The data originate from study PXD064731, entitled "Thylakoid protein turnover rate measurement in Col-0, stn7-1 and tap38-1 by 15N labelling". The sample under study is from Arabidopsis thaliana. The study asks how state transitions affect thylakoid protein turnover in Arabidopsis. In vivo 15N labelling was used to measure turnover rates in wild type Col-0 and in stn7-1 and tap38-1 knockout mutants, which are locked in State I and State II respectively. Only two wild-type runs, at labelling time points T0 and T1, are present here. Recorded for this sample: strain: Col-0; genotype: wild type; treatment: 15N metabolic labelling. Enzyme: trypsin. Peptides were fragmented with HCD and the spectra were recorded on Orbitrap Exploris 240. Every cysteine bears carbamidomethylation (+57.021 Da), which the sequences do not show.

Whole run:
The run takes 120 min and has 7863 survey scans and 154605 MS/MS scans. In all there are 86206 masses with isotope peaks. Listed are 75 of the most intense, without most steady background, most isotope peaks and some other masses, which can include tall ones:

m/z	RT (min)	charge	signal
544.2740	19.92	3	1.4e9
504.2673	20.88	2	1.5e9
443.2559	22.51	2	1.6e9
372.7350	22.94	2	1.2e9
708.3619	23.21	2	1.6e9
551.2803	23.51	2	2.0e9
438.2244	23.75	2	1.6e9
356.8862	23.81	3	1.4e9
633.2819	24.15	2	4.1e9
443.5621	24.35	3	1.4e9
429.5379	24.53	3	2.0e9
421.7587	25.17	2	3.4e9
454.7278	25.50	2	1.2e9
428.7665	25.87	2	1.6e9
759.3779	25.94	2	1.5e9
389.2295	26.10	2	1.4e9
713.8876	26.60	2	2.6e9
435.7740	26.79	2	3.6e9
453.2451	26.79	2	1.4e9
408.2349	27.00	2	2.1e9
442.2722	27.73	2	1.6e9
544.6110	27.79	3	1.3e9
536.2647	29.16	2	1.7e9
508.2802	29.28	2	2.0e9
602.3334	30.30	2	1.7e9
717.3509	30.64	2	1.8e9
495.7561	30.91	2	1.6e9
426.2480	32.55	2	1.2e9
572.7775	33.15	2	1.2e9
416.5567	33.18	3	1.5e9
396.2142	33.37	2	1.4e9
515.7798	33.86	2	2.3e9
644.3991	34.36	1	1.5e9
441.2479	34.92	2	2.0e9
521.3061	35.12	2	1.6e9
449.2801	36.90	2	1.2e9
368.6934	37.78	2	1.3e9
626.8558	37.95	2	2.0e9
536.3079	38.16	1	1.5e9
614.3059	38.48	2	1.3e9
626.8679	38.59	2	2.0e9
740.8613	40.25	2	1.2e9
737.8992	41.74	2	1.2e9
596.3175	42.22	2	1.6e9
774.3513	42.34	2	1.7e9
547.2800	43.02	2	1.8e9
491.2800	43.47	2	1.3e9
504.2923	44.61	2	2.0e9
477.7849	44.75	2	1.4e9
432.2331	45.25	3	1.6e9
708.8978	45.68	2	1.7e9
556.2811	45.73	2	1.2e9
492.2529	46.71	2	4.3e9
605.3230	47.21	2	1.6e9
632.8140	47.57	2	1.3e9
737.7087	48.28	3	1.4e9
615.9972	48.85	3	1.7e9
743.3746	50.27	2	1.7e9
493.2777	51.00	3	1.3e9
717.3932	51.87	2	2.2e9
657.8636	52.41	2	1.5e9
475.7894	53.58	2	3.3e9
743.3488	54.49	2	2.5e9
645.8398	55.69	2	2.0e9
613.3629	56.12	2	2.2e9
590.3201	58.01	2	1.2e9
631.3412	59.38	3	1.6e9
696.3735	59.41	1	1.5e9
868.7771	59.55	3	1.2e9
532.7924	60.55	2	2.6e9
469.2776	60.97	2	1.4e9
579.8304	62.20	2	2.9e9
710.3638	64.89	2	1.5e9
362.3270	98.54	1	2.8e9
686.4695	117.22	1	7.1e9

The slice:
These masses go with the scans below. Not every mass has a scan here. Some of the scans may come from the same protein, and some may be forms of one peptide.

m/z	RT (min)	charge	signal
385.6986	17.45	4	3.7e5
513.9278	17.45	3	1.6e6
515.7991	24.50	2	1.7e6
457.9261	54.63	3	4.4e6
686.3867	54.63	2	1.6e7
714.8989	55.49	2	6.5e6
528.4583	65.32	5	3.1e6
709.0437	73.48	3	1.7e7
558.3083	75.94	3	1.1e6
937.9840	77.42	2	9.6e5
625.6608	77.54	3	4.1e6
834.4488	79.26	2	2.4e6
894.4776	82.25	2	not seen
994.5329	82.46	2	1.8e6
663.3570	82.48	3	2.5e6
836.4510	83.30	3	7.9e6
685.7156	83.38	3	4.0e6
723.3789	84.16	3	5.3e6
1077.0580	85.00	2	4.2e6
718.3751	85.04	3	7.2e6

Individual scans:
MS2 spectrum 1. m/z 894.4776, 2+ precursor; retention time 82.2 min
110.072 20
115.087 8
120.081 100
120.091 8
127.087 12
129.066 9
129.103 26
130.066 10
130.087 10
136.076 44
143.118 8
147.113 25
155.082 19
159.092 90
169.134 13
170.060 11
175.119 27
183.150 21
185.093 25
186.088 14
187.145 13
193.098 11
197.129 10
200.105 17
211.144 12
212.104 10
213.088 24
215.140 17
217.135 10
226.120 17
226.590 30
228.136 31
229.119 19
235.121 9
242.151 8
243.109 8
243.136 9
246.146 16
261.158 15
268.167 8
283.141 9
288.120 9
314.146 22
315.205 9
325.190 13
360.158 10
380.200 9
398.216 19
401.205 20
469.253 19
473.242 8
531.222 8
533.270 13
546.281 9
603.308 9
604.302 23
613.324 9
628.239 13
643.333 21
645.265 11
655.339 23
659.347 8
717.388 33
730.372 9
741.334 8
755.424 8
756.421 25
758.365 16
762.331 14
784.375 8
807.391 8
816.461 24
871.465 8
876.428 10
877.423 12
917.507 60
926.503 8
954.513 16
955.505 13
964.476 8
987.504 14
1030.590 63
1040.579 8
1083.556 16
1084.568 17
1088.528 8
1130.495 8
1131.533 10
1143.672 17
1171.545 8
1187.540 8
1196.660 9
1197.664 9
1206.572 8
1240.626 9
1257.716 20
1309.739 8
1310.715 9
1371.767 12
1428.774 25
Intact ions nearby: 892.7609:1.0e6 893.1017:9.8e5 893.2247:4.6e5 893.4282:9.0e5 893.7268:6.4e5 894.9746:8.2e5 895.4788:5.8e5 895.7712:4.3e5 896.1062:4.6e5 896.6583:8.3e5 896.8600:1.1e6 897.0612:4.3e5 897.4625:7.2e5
Proposed sequence: DPFGNNLLTVIAGTAER
Confidence: confident, 99%
Explained peaks:
120.081 imm. F
175.119 y1
185.093 a2
213.088 b2
242.151 internal-IAG
360.158 b3
531.222 b5
533.270 y5
604.302 y6
628.239 b6-NH3
645.265 b6
717.388 y7
816.461 y8
917.507 y9
1030.590 y10
1143.672 y11
1257.716 y12
1371.767 y13
1428.774 y14

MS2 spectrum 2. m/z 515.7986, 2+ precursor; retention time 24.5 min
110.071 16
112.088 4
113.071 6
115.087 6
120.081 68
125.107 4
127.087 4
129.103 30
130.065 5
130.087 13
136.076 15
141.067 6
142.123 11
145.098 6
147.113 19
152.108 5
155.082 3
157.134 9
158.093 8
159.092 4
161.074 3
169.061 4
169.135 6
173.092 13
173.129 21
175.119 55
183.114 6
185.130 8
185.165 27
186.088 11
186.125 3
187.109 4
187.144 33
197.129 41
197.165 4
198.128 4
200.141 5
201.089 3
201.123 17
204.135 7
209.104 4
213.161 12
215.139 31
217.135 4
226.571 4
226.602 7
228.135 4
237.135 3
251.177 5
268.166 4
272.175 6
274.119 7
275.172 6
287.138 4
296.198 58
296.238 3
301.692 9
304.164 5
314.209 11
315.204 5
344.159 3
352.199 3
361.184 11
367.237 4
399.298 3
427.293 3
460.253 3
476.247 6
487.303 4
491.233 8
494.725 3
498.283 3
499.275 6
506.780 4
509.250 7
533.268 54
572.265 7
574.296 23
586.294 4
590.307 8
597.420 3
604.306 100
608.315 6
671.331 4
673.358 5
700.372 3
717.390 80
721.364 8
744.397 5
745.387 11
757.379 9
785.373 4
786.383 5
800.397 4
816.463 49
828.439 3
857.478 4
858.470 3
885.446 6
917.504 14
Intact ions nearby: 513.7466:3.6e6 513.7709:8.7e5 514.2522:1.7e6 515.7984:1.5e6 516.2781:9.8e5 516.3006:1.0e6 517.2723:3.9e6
Relative to scan 1, this peptide measures about 757.36 Da lighter. Recurring here: that scan's y1, y5, y6, y7, y8 and y9.
Proposed sequence: LTVIAGTAER
Confidence: confident, 99%
Explained peaks:
112.088 imm. R-NH3
145.098 internal-TA-CO
155.082 internal-TA-H2O
157.134 internal-IA-CO
158.093 y1-NH3
173.092 internal-TA
173.129 internal-TV-CO
175.119 y1
183.114 internal-TV-H2O
185.130 internal-IA
185.165 internal-VI-CO
187.144 a2
197.129 b2-H2O
201.089 internal-AE
201.123 internal-TV
213.161 internal-VI
215.139 b2
287.138 y2-NH3
296.198 b3-H2O
304.164 y2
314.209 b3
399.298 a4
427.293 b4
476.247 y4
533.268 y5
586.294 y6-H2O
604.306 y6
717.390 y7
816.463 y8
917.504 y9

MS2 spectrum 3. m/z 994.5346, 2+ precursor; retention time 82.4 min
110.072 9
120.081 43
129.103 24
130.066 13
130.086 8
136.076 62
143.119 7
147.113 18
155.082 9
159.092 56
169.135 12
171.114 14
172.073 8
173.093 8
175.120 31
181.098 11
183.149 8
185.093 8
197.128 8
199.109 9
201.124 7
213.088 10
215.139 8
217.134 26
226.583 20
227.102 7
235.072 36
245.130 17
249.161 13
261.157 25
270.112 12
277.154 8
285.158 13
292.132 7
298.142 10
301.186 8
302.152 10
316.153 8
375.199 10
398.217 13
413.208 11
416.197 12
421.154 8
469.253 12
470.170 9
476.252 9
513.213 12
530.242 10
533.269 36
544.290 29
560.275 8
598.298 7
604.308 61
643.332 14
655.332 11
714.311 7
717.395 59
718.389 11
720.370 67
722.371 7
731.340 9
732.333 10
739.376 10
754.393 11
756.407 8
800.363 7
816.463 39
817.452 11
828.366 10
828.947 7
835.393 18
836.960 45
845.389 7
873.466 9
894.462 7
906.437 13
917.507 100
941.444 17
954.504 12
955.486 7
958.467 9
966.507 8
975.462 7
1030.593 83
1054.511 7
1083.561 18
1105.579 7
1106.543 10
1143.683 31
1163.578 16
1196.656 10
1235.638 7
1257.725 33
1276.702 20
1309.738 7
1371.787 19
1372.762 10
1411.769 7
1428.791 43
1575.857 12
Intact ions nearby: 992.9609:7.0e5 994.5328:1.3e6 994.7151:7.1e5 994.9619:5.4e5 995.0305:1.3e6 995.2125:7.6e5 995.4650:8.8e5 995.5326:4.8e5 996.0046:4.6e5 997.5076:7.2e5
Against scan 1, the neutral mass is about 200.11 Da heavier. Recurring here: scan 1's y6, y7, y8, y9, y10, y11, y12 and y14. Shifted by that mass: that scan's b2 to 413.208 (b4 here), b3 to 560.275 (b5 here), b5 to 731.340 (b7 here), b6 to 845.389 (b8 here).
Proposed sequence: LSDPFGNNLLTVIAGTAER
Confidence: confident, 99%
Explained peaks:
120.081 imm. F
155.082 internal-TA-H2O
172.073 internal-GN
173.093 internal-TA
175.120 y1
185.093 internal-DP-CO
197.128 internal-LT-H2O
201.124 b2
213.088 internal-DP
215.139 internal-LT
217.134 internal-PF-CO
245.130 internal-PF
298.142 b3-H2O
302.152 internal-PFG
316.153 b3
375.199 y3
413.208 b4
416.197 internal-PFGN
476.252 y4
530.242 internal-PFGNN
533.269 y5
560.275 b5
604.308 y6
714.311 b7-NH3
717.395 y7
731.340 b7
816.463 y8
828.366 b8-NH3
836.960 y16^2+
845.389 b8
894.462 y17^2+
917.507 y9
941.444 b9-NH3
958.467 b9
1030.593 y10
1143.683 y11
1257.725 y12
1411.769 y14-NH3
1428.791 y14
1575.857 y15

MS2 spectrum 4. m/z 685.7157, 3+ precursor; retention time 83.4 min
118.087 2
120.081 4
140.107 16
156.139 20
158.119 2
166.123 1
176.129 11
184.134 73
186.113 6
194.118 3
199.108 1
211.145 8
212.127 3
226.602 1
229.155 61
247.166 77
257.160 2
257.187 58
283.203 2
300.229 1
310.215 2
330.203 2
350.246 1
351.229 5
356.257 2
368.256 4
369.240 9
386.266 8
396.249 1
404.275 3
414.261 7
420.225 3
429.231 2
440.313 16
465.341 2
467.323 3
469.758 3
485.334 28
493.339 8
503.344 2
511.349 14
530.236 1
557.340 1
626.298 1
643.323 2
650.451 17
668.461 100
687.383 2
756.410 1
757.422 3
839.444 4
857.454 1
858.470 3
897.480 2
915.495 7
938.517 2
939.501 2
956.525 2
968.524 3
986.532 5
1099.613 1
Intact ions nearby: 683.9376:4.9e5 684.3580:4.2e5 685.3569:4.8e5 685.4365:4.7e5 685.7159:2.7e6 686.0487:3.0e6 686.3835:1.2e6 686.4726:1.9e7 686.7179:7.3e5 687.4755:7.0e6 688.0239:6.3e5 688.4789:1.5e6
Proposed sequence: PFGNNLLTVIAGTAERAPTL
Confidence: leaning, 80%
Next best: PFGNNLLTVIAGTAERATPL (doubtful, 10%)
The order of two neighbouring residues is in doubt.
Explained peaks for the first candidate:
120.081 imm. F
330.203 y3
530.236 b5
557.340 y5
626.298 b6-NH3
643.323 b6
756.410 b7
757.422 y7
839.444 b8-H2O
857.454 b8
858.470 y8
897.480 y9-H2O
915.495 y9
938.517 b9-H2O
939.501 b9-NH3
956.525 b9
968.524 y10-H2O
986.532 y10
1099.613 y11

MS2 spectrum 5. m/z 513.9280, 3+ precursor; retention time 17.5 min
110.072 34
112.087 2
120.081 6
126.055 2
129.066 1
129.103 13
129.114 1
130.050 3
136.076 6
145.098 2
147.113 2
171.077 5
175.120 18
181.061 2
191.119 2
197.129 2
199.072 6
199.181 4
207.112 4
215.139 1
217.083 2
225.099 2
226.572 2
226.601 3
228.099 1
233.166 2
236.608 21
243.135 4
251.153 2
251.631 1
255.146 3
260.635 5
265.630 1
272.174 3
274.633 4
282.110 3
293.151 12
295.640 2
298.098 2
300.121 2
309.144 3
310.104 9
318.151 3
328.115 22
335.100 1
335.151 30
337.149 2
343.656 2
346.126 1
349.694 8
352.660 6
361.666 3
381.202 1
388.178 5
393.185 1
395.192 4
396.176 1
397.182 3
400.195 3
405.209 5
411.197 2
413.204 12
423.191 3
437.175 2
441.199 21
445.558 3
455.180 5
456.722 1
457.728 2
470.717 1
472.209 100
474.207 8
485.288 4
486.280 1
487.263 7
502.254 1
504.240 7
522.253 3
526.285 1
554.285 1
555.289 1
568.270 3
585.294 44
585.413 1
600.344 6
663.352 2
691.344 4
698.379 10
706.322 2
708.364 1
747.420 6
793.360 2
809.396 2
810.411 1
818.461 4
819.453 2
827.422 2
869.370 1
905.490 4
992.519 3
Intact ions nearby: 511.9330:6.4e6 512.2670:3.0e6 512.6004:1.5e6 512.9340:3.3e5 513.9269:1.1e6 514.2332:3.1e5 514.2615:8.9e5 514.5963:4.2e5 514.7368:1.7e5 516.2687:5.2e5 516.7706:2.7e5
Proposed sequence: HSVSHSSAFITNPR
Confidence: confident, 99%
Explained peaks:
110.072 imm. H
112.087 imm. R-NH3
120.081 imm. F
129.114 imm. R
175.120 y1
225.099 b2
255.146 y2-NH3
265.630 b5-H2O^2+
272.174 y2
274.633 b5^2+
309.144 b6-H2O^2+
318.151 b6^2+
352.660 b7-H2O^2+
361.666 b7^2+
388.178 b8-H2O^2+
393.185 b4-H2O
397.182 b8^2+
411.197 b4
470.717 b9^2+
487.263 y4
600.344 y5
747.420 y6
793.360 b8
818.461 y7
905.490 y8
992.519 y9

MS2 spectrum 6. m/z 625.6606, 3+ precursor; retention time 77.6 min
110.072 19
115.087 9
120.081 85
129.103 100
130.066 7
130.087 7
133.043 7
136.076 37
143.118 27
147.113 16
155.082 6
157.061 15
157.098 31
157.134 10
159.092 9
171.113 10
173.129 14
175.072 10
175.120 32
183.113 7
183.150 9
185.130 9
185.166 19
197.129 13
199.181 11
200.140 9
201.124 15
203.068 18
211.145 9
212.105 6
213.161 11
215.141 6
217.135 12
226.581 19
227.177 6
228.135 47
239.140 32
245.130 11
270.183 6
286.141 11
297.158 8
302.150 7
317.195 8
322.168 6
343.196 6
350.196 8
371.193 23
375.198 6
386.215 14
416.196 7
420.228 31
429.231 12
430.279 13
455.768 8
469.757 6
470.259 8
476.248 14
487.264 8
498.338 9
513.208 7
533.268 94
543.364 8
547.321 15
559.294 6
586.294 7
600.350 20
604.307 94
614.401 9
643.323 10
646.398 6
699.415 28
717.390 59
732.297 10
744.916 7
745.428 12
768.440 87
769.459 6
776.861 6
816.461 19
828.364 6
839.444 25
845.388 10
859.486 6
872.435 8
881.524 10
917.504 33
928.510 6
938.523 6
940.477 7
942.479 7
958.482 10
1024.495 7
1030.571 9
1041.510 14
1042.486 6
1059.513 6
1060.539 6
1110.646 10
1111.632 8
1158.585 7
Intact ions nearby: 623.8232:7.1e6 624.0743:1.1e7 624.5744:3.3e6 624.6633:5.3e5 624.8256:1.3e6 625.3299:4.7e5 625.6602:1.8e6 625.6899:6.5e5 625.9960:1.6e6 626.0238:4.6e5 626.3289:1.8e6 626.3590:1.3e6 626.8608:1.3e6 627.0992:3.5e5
Against scan 1, this peptide measures about 87.02 Da heavier. Shared peaks include scan 1's y1, y5, y6, y7, y8 and y9. Moved by the same mass: that scan's b6 to 732.297 (b7 here).
Proposed sequence: SDPFGNNLLTVIAGTAER
Confidence: confident, 99%
Explained peaks:
120.081 imm. F
175.072 a2
175.120 y1
203.068 b2
302.150 internal-PFG
343.196 internal-IAGT
350.196 y7-H2O^2+
375.198 y3
416.196 internal-PFGN
476.248 y4
533.268 y5
586.294 y6-H2O
604.307 y6
643.323 internal-PFGNNL
717.390 y7
732.297 b7
816.461 y8
828.364 b8-NH3
845.388 b8
917.504 y9
1041.510 b10-H2O
1042.486 b10-NH3
1059.513 b10
1158.585 b11

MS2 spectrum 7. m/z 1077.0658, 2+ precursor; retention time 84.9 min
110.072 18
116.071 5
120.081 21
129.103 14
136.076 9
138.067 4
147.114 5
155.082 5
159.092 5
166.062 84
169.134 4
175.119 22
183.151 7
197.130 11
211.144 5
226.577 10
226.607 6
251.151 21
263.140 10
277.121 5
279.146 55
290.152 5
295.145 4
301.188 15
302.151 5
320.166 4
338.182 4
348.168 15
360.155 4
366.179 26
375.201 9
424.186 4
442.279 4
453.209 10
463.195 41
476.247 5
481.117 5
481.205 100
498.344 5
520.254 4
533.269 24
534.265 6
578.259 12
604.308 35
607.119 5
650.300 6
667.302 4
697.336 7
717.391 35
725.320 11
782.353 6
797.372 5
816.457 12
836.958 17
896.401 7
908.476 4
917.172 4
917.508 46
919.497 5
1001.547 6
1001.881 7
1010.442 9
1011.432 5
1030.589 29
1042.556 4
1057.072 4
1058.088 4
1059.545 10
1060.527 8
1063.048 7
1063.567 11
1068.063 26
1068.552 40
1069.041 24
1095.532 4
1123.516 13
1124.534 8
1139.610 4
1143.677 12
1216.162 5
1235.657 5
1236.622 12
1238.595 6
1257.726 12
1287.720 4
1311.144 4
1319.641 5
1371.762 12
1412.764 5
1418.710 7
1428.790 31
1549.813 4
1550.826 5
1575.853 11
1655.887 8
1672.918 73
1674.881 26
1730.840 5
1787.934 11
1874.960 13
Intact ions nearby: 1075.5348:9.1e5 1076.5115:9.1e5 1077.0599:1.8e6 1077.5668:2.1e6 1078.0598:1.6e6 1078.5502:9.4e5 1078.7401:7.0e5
Against scan 3, this peptide measures about 165.06 Da heavier. Shared peaks include that scan's y8, y9, y10, y11, y12, y14, y15 and y16^2+. Shifted by that mass: scan 3's b2 to 366.179 (b3 here), b3 to 481.205 (b4 here), b4 to 578.259 (b5 here), b7 to 896.401 (b8 here), b8 to 1010.442 (b9 here).
Proposed sequence: [+27.9949]-HLSDPFGNNLLTVIAGTAER
Confidence: fairly confident, 90%
Explained peaks:
110.072 imm. H
120.081 imm. F
138.067 a1
166.062 b1
175.119 y1
251.151 a2
279.146 b2
302.151 internal-PFG
338.182 a3
348.168 b3-H2O
360.155 internal-DPF
366.179 b3
375.201 y3
453.209 a4
463.195 b4-H2O
476.247 y4
481.205 b4
533.269 y5
578.259 b5
604.308 y6
697.336 a6
717.391 y7
725.320 b6
782.353 b7
816.457 y8
836.958 y16^2+
896.401 b8
917.508 y9
1010.442 b9
1030.589 y10
1068.063 precursor-H2O^2+
1068.552 precursor-NH3^2+
1095.532 a10
1123.516 b10
1143.677 y11
1257.726 y12
1319.641 b12-H2O
1371.762 y13
1418.710 b13-H2O
1428.790 y14
1549.813 b14
1550.826 b14 isotope
1575.853 y15
1655.887 y16-NH3
1672.918 y16
1787.934 y17
1874.960 y18

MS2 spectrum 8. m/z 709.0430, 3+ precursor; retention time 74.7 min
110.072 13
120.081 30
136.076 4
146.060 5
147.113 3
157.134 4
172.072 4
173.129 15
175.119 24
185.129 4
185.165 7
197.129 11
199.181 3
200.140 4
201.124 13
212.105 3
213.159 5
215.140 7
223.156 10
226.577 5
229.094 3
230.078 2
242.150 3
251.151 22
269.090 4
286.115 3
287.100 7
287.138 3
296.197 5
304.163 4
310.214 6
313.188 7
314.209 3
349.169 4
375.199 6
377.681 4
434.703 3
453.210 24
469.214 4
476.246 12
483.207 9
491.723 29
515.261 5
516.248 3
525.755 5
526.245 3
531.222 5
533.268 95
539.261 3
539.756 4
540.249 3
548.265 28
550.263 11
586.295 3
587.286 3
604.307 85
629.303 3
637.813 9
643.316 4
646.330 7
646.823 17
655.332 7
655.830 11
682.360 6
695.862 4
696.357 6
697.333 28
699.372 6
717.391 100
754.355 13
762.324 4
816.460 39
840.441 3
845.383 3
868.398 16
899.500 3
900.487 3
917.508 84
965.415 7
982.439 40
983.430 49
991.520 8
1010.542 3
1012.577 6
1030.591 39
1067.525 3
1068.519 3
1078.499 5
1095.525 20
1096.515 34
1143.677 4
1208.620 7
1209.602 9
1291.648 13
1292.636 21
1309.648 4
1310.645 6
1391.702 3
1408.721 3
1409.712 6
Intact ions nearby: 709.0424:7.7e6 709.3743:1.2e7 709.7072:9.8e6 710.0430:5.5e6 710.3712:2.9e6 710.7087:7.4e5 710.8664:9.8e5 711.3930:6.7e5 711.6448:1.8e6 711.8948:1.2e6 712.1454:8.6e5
Relative to scan 7, this peptide measures about 28.01 Da lighter. Shared peaks include that scan's y4, y5, y6, y7, y8, y9, y10 and y11. Moved by the same mass: scan 7's b5 to 550.263, b7 to 754.355, b8 to 868.398, b9 to 982.439, b10 to 1095.525.
Proposed sequence: HLSDPFGNNLLTVIAGTAER
Confidence: confident, 99%
Explained peaks:
110.072 imm. H
120.081 imm. F
157.134 internal-IA-CO
172.072 internal-GN
173.129 internal-LS-CO
175.119 y1
185.129 internal-IA
185.165 internal-VI-CO
197.129 internal-LT-H2O
201.124 internal-LS
213.159 internal-VI
215.140 internal-LT
223.156 a2
229.094 internal-NN
242.150 internal-IAG
251.151 b2
286.115 internal-GNN
287.138 y2-NH3
296.197 internal-LTV-H2O
304.163 y2
314.209 internal-LTV
349.169 b6^2+
375.199 y3
377.681 b7^2+
434.703 b8^2+
453.210 b4
476.246 y4
483.207 b9-NH3^2+
491.723 b9^2+
515.261 y5-H2O
516.248 y5-NH3
533.268 y5
539.261 b10-H2O^2+
539.756 b10-NH3^2+
548.265 b10^2+
550.263 b5
586.295 y6-H2O
587.286 y6-NH3
604.307 y6
646.330 b12-H2O^2+
646.823 b12-NH3^2+
655.332 b12^2+
695.862 b13-H2O^2+
696.357 b13-NH3^2+
697.333 b6
717.391 y7
754.355 b7
816.460 y8
868.398 b8
899.500 y9-H2O
900.487 y9-NH3
917.508 y9
965.415 b9-NH3
982.439 b9
1012.577 y10-H2O
1030.591 y10
1067.525 a10
1068.519 a10 isotope
1078.499 b10-NH3
1095.525 b10
1143.677 y11
1208.620 b11
1291.648 b12-H2O
1292.636 b12-NH3
1309.648 b12
1310.645 b12 isotope
1391.702 b13-NH3
1408.721 b13

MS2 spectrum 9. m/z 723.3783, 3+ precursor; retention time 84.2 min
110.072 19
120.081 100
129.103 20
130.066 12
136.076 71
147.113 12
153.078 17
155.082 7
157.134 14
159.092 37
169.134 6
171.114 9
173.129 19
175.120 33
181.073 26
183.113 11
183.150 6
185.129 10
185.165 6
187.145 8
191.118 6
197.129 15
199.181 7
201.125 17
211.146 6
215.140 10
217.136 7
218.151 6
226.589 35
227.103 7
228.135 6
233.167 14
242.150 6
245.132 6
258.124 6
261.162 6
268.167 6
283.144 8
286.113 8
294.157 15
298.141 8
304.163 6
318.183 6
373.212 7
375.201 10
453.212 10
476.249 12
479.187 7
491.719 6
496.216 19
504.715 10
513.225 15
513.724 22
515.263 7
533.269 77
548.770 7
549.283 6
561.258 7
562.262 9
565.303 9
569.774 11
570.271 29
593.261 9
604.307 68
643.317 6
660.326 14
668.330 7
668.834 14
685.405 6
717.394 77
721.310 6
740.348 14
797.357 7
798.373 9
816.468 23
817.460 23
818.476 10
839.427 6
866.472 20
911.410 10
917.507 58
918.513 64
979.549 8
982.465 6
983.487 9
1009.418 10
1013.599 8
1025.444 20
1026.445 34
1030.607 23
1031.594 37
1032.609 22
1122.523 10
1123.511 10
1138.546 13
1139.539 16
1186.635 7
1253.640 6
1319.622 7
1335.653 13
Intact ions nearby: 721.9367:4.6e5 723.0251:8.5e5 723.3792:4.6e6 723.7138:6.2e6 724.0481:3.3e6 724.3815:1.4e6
Against scan 8, the neutral mass is about 43.01 Da heavier. The peaks in common include that scan's y3, y4, y5, y6, y7, y8, y9 and y10. Moved by the same mass: scan 8's b2 to 294.157, b4 to 496.216, b5 to 593.261, b6 to 740.348, b7 to 797.357.
Proposed sequence: [+43.0058]-HLSDPFGNNLLTVIAGTAER
Confidence: leaning, 80%
Explained peaks:
110.072 imm. H
120.081 imm. F
153.078 a1
157.134 internal-IA-CO
173.129 internal-LS-CO
175.120 y1
181.073 b1
183.113 internal-LS-H2O
185.129 internal-IA
187.145 internal-LT-CO
197.129 internal-LT-H2O
201.125 internal-LS
215.140 internal-LT
228.135 internal-NL
242.150 internal-IAG
294.157 b2
304.163 y2
375.201 y3
476.249 y4
496.216 b4
504.715 b9-NH3^2+
513.225 b9^2+
515.263 y5-H2O
533.269 y5
561.258 b10-NH3^2+
569.774 b10^2+
593.261 b5
604.307 y6
668.330 b12-NH3^2+
717.394 y7
740.348 b6
797.357 b7
816.468 y8
911.410 b8
917.507 y9
918.513 y9 isotope
1025.444 b9
1030.607 y10
1138.546 b10
1335.653 b12-NH3

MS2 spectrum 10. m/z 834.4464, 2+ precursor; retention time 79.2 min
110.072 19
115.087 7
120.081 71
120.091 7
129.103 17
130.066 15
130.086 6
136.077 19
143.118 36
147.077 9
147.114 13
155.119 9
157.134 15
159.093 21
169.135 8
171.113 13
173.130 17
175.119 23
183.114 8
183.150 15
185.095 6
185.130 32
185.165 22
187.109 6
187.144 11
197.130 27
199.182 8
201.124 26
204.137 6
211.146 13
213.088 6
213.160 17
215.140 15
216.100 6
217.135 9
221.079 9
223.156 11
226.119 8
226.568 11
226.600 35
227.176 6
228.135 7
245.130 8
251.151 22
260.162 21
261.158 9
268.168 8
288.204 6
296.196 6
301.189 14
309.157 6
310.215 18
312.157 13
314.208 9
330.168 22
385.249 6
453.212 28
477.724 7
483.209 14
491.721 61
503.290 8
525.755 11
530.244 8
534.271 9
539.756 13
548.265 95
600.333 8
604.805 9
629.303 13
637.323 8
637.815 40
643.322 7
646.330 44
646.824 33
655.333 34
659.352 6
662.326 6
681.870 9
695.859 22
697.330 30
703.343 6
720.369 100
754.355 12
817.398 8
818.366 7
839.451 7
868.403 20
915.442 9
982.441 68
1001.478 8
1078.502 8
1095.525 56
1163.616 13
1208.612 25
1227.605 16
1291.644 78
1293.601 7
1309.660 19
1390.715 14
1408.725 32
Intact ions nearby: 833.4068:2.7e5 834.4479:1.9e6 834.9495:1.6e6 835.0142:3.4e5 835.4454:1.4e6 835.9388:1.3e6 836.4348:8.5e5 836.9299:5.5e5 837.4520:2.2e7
Against scan 8, this peptide measures about 457.23 Da lighter. Shared peaks include that scan's b9, b9^2+, b10, b10^2+, b11, b12, b12^2+ and b13. Shifted by that mass: that scan's y6 to 147.077 (y2 here), y7 to 260.162 (y3 here).
Proposed sequence: HLSDPFGNNLLTVIAG
Confidence: confident, 99%
Explained peaks:
110.072 imm. H
120.081 imm. F
147.077 y2
157.134 internal-IA-CO
173.130 internal-LS-CO
183.114 internal-LS-H2O
185.130 internal-IA
185.165 internal-VI-CO
187.144 internal-LT-CO
197.130 internal-LT-H2O
199.182 internal-LL-CO
201.124 internal-LS
213.088 internal-DP
213.160 internal-VI
215.140 internal-LT
217.135 internal-PF-CO
223.156 a2
227.176 internal-LL
228.135 internal-NL
245.130 internal-PF
251.151 b2
260.162 y3
296.196 internal-LTV-H2O
314.208 internal-LTV
385.249 internal-TVIA
453.212 b4
483.209 b9-NH3^2+
491.721 b9^2+
539.756 b10-NH3^2+
548.265 b10^2+
604.805 b11^2+
643.322 internal-PFGNNL
646.330 b12-H2O^2+
646.824 b12-NH3^2+
655.333 b12^2+
695.859 b13-H2O^2+
697.330 b6
754.355 b7
868.403 b8
982.441 b9
1078.502 b10-NH3
1095.525 b10
1208.612 b11
1291.644 b12-H2O
1309.660 b12
1390.715 b13-H2O
1408.725 b13

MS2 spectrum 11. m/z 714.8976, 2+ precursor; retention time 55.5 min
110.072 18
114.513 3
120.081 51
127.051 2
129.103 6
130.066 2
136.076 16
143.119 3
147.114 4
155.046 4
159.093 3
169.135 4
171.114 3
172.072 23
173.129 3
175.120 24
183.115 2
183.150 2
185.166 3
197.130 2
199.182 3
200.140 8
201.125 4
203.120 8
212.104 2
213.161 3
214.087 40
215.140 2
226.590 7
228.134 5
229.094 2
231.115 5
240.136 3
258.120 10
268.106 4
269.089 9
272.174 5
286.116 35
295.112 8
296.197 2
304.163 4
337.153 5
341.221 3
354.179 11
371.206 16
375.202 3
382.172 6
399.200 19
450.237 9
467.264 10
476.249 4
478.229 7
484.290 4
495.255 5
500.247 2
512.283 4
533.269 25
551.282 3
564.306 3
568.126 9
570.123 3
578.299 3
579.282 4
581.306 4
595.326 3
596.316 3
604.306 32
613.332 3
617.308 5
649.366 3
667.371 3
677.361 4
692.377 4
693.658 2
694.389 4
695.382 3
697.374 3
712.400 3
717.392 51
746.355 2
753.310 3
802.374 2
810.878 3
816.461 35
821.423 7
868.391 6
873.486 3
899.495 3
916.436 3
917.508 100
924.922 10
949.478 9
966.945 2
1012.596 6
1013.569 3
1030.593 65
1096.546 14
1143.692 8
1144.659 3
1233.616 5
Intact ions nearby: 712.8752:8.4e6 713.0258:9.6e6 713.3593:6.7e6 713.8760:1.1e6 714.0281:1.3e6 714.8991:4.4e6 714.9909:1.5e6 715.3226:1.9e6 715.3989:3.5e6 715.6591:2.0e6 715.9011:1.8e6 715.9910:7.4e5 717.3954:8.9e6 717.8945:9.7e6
Relative to scan 1, this peptide measures about 359.16 Da lighter. The peaks in common include scan 1's y1, y5, y6, y7, y8, y9 and y10.
Proposed sequence: GNNLLTVIAGTAER
Confidence: confident, 99%
Explained peaks:
155.046 b2-NH3
172.072 b2
173.129 internal-TV-CO
175.120 y1
183.115 internal-TV-H2O
185.166 internal-VI-CO
197.130 internal-LT-H2O
200.140 internal-NL-CO
201.125 internal-TV
213.161 internal-VI
215.140 internal-LT
228.134 internal-NL
229.094 internal-NN
258.120 a3
268.106 b3-H2O
269.089 b3-NH3
286.116 b3
304.163 y2
341.221 internal-NLL
371.206 a4
375.202 y3
382.172 b4-NH3
399.200 b4
476.249 y4
484.290 a5
495.255 b5-NH3
512.283 b5
533.269 y5
595.326 b6-H2O
604.306 y6
613.332 b6
694.389 b7-H2O
695.382 b7-NH3
712.400 b7
717.392 y7
816.461 y8
899.495 y9-H2O
917.508 y9
1013.569 y10-NH3
1030.593 y10

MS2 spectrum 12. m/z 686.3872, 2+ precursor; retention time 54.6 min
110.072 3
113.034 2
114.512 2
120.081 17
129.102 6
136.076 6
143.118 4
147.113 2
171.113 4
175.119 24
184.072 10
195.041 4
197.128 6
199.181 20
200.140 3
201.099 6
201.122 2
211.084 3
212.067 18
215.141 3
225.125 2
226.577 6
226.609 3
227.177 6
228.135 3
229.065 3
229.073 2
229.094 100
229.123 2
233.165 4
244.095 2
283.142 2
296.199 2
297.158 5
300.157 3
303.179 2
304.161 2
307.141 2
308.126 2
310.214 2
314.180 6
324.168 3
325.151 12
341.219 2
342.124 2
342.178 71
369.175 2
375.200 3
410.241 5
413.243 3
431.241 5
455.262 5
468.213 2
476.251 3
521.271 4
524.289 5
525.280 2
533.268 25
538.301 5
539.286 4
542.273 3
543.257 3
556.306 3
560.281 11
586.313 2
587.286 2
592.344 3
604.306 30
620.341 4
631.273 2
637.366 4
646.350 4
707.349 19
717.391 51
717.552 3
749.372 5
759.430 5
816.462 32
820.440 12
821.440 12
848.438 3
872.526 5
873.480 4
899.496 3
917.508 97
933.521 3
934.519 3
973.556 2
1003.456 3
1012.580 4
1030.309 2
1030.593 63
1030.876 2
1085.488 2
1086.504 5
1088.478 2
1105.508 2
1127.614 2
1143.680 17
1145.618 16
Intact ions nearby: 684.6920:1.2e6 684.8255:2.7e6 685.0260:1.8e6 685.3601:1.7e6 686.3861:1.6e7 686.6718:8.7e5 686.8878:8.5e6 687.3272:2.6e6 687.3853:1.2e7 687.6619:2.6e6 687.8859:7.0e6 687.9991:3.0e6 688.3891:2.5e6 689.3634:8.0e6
Against scan 11, the neutral mass is about 57.02 Da lighter. The peaks in common include scan 11's y3, y4, y5, y6, y7, y8, y9 and y10. Shifted by that mass: scan 11's b3 to 229.094 (b2 here), b4 to 342.178 (b3 here), b5 to 455.262 (b4 here), b6 to 556.306 (b5 here).
Proposed sequence: NNLLTVIAGTAER
Confidence: confident, 99%
Explained peaks:
175.119 y1
197.128 internal-LT-H2O
199.181 internal-LL-CO
200.140 internal-NL-CO
201.099 a2
211.084 b2-H2O
212.067 b2-NH3
215.141 internal-LT
227.177 internal-LL
228.135 internal-NL
229.094 b2
304.161 y2
314.180 a3
324.168 b3-H2O
325.151 b3-NH3
341.219 internal-NLL
342.178 b3
375.200 y3
455.262 b4
476.251 y4
533.268 y5
538.301 b5-H2O
539.286 b5-NH3
556.306 b5
587.286 y6-NH3
604.306 y6
637.366 b6-H2O
717.391 y7
816.462 y8
899.496 y9-H2O
917.508 y9
1012.580 y10-H2O
1030.593 y10
1143.680 y11

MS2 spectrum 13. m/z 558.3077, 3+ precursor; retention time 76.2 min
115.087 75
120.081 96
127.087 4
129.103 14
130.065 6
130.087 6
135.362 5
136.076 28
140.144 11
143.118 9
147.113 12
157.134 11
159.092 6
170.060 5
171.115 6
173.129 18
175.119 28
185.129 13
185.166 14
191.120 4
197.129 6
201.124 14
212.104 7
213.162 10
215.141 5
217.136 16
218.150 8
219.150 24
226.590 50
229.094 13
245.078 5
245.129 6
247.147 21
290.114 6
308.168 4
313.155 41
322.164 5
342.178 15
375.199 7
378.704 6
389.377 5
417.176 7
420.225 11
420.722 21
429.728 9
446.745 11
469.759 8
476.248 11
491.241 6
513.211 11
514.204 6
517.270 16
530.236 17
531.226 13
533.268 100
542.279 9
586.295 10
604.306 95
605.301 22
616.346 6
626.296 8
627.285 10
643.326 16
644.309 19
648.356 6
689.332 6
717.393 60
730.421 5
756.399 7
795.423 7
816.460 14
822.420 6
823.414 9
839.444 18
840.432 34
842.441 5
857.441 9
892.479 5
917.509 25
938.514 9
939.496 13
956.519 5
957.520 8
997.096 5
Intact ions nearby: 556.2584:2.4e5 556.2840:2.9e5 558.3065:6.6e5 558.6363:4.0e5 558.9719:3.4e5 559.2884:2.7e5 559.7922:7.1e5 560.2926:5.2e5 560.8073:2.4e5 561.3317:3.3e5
Compared with scan 1, this peptide measures about 115.04 Da lighter. The peaks in common include scan 1's y1, y5, y6, y7, y8 and y9. Shifted by that mass: that scan's b6 to 530.236 (b5 here).
Proposed sequence: PFGNNLLTVIAGTAER
Confidence: confident, 99%
Explained peaks:
120.081 imm. F
157.134 internal-IA-CO
173.129 internal-TV-CO
175.119 y1
185.129 internal-IA
185.166 internal-VI-CO
197.129 internal-LT-H2O
201.124 internal-TV
213.162 internal-VI
215.141 internal-LT
217.136 a2
229.094 internal-NN
245.129 b2
342.178 internal-NNL
375.199 y3
476.248 y4
513.211 b5-NH3
530.236 b5
533.268 y5
586.295 y6-H2O
604.306 y6
626.296 b6-NH3
643.326 b6
717.393 y7
756.399 b7
816.460 y8
839.444 b8-H2O
840.432 b8-NH3
917.509 y9
938.514 b9-H2O
939.496 b9-NH3
956.519 b9

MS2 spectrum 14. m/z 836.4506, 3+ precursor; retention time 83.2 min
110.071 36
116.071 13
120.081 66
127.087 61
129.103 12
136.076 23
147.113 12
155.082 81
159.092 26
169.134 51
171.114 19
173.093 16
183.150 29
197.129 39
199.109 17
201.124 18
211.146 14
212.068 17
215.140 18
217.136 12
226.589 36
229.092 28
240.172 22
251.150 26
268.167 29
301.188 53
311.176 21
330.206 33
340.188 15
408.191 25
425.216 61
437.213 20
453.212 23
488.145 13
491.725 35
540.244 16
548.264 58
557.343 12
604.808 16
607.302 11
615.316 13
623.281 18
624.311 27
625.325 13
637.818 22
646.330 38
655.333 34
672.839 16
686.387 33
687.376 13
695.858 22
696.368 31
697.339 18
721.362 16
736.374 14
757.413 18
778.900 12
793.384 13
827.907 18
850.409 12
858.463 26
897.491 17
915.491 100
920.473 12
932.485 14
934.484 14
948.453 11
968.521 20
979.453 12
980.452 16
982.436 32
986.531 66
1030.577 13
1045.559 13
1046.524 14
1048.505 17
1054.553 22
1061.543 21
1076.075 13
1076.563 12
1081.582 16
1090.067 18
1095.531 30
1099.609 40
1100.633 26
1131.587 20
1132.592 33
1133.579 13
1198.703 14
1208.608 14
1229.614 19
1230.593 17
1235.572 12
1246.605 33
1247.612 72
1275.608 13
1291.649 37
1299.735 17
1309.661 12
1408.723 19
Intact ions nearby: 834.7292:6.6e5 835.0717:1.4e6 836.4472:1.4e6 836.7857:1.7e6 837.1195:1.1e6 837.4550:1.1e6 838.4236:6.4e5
Compared with scan 8, this peptide measures about 382.22 Da heavier. The peaks in common include scan 8's b9, b9^2+, b10, b10^2+, b11, b12, b12^2+ and b13. Shifted by that mass: scan 8's y1 to 557.343 (y5 here), y2 to 686.387 (y6 here), y3 to 757.413 (y7 here), y4 to 858.463 (y8 here), y5 to 915.491 (y9 here).
Proposed sequence: HLSDPFGNNLLTVIAGTAERAPTL
Confidence: confident, 99%
Explained peaks:
110.071 imm. H
120.081 imm. F
215.140 y2-H2O
251.150 b2
330.206 y3
425.216 a4
453.212 b4
491.725 b9^2+
548.264 b10^2+
557.343 y5
604.808 b11^2+
646.330 b12-H2O^2+
655.333 b12^2+
686.387 y6
695.858 b13-H2O^2+
697.339 b6
757.413 y7
858.463 y8
897.491 y9-H2O
915.491 y9
968.521 y10-H2O
982.436 b9
986.531 y10
1076.563 y21-H2O^2+
1095.531 b10
1099.609 y11
1198.703 y12
1208.608 b11
1291.649 b12-H2O
1299.735 y13
1309.661 b12
1408.723 b13

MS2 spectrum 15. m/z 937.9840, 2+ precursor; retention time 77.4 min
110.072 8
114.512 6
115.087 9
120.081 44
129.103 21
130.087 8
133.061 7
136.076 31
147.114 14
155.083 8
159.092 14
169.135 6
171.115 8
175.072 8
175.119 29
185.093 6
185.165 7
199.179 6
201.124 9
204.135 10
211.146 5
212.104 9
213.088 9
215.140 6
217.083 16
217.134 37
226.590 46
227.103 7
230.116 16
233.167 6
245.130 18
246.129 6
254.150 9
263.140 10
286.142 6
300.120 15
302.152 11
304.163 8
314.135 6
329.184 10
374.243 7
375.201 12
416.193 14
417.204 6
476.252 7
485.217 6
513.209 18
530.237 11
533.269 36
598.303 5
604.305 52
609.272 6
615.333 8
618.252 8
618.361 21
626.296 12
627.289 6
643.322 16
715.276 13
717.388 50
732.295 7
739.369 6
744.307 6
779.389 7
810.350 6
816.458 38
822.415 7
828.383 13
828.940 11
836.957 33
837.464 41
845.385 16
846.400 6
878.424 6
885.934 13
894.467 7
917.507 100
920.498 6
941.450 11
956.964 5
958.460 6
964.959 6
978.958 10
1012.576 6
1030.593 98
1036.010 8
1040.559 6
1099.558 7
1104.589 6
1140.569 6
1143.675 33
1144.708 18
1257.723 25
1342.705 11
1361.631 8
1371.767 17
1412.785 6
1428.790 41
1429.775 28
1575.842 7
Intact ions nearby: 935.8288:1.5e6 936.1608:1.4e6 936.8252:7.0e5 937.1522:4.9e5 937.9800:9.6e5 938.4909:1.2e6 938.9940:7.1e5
The same neutral mass as scan 6, in a different charge state and at about the same time. Shared peaks include scan 6's y1, y3, y4, y5, y6, y7, y8 and y9.
Proposed sequence: SDPFGNNLLTVIAGTAER
Confidence: confident, 99%
Explained peaks:
120.081 imm. F
175.072 a2
175.119 y1
185.093 internal-DP-CO
201.124 internal-TV
212.104 internal-AGT-H2O
213.088 internal-DP
215.140 internal-LT
217.134 internal-PF-CO
230.116 internal-AGT
245.130 internal-PF
300.120 b3
302.152 internal-PFG
304.163 y2
375.201 y3
416.193 internal-PFGN
476.252 y4
530.237 internal-PFGNN
533.269 y5
604.305 y6
618.252 b6
643.322 internal-PFGNNL
715.276 b7-NH3
717.388 y7
732.295 b7
816.458 y8
836.957 y16^2+
837.464 y16^2+ isotope
845.385 b8
894.467 y17^2+
917.507 y9
941.450 b9-NH3
958.460 b9
1012.576 y10-H2O
1030.593 y10
1140.569 b11-H2O
1143.675 y11
1257.723 y12
1342.705 b13
1371.767 y13
1428.790 y14
1575.842 y15

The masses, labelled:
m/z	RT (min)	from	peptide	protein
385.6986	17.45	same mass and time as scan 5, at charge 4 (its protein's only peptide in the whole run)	HSVSHSSAFITNPR	MAGL16 (rests on one peptide)
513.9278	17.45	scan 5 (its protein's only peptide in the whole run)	HSVSHSSAFITNPR	MAGL16 (rests on one peptide)
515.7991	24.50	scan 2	LTVIAGTAER	LHCB5
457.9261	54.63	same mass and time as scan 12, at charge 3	NNLLTVIAGTAER	LHCB5
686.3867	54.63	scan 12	NNLLTVIAGTAER	LHCB5
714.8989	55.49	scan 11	GNNLLTVIAGTAER	LHCB5
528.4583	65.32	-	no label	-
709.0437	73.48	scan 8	HLSDPFGNNLLTVIAGTAER	LHCB5
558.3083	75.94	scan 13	PFGNNLLTVIAGTAER	LHCB5
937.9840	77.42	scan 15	SDPFGNNLLTVIAGTAER	LHCB5
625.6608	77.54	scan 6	SDPFGNNLLTVIAGTAER	LHCB5
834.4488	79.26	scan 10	HLSDPFGNNLLTVIAG	LHCB5
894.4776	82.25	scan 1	DPFGNNLLTVIAGTAER	LHCB5
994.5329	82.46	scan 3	LSDPFGNNLLTVIAGTAER	LHCB5
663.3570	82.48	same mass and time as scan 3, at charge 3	LSDPFGNNLLTVIAGTAER	LHCB5
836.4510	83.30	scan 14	HLSDPFGNNLLTVIAGTAERAPTL	LHCB5
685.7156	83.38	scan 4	PFGNNLLTVIAGTAERAPTL (uncertain)	LHCB5, if the peptide is right
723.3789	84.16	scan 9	[+43.0058]-HLSDPFGNNLLTVIAGTAER (uncertain)	LHCB5, if the peptide is right
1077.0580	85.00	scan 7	[+27.9949]-HLSDPFGNNLLTVIAGTAER	LHCB5
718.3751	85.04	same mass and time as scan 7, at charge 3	[+27.9949]-HLSDPFGNNLLTVIAGTAER	LHCB5

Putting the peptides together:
- Scans 1, 2, 3, 6, 7, 8, 10, 11, 12, 13, 14 and 15: 10 peptides of Chlorophyll a-b binding protein CP26, chloroplastic (LHCB5, Q9XF89). These scans cover residues 257-280 of its 280 residues. Scans 4 and 9 may belong here too.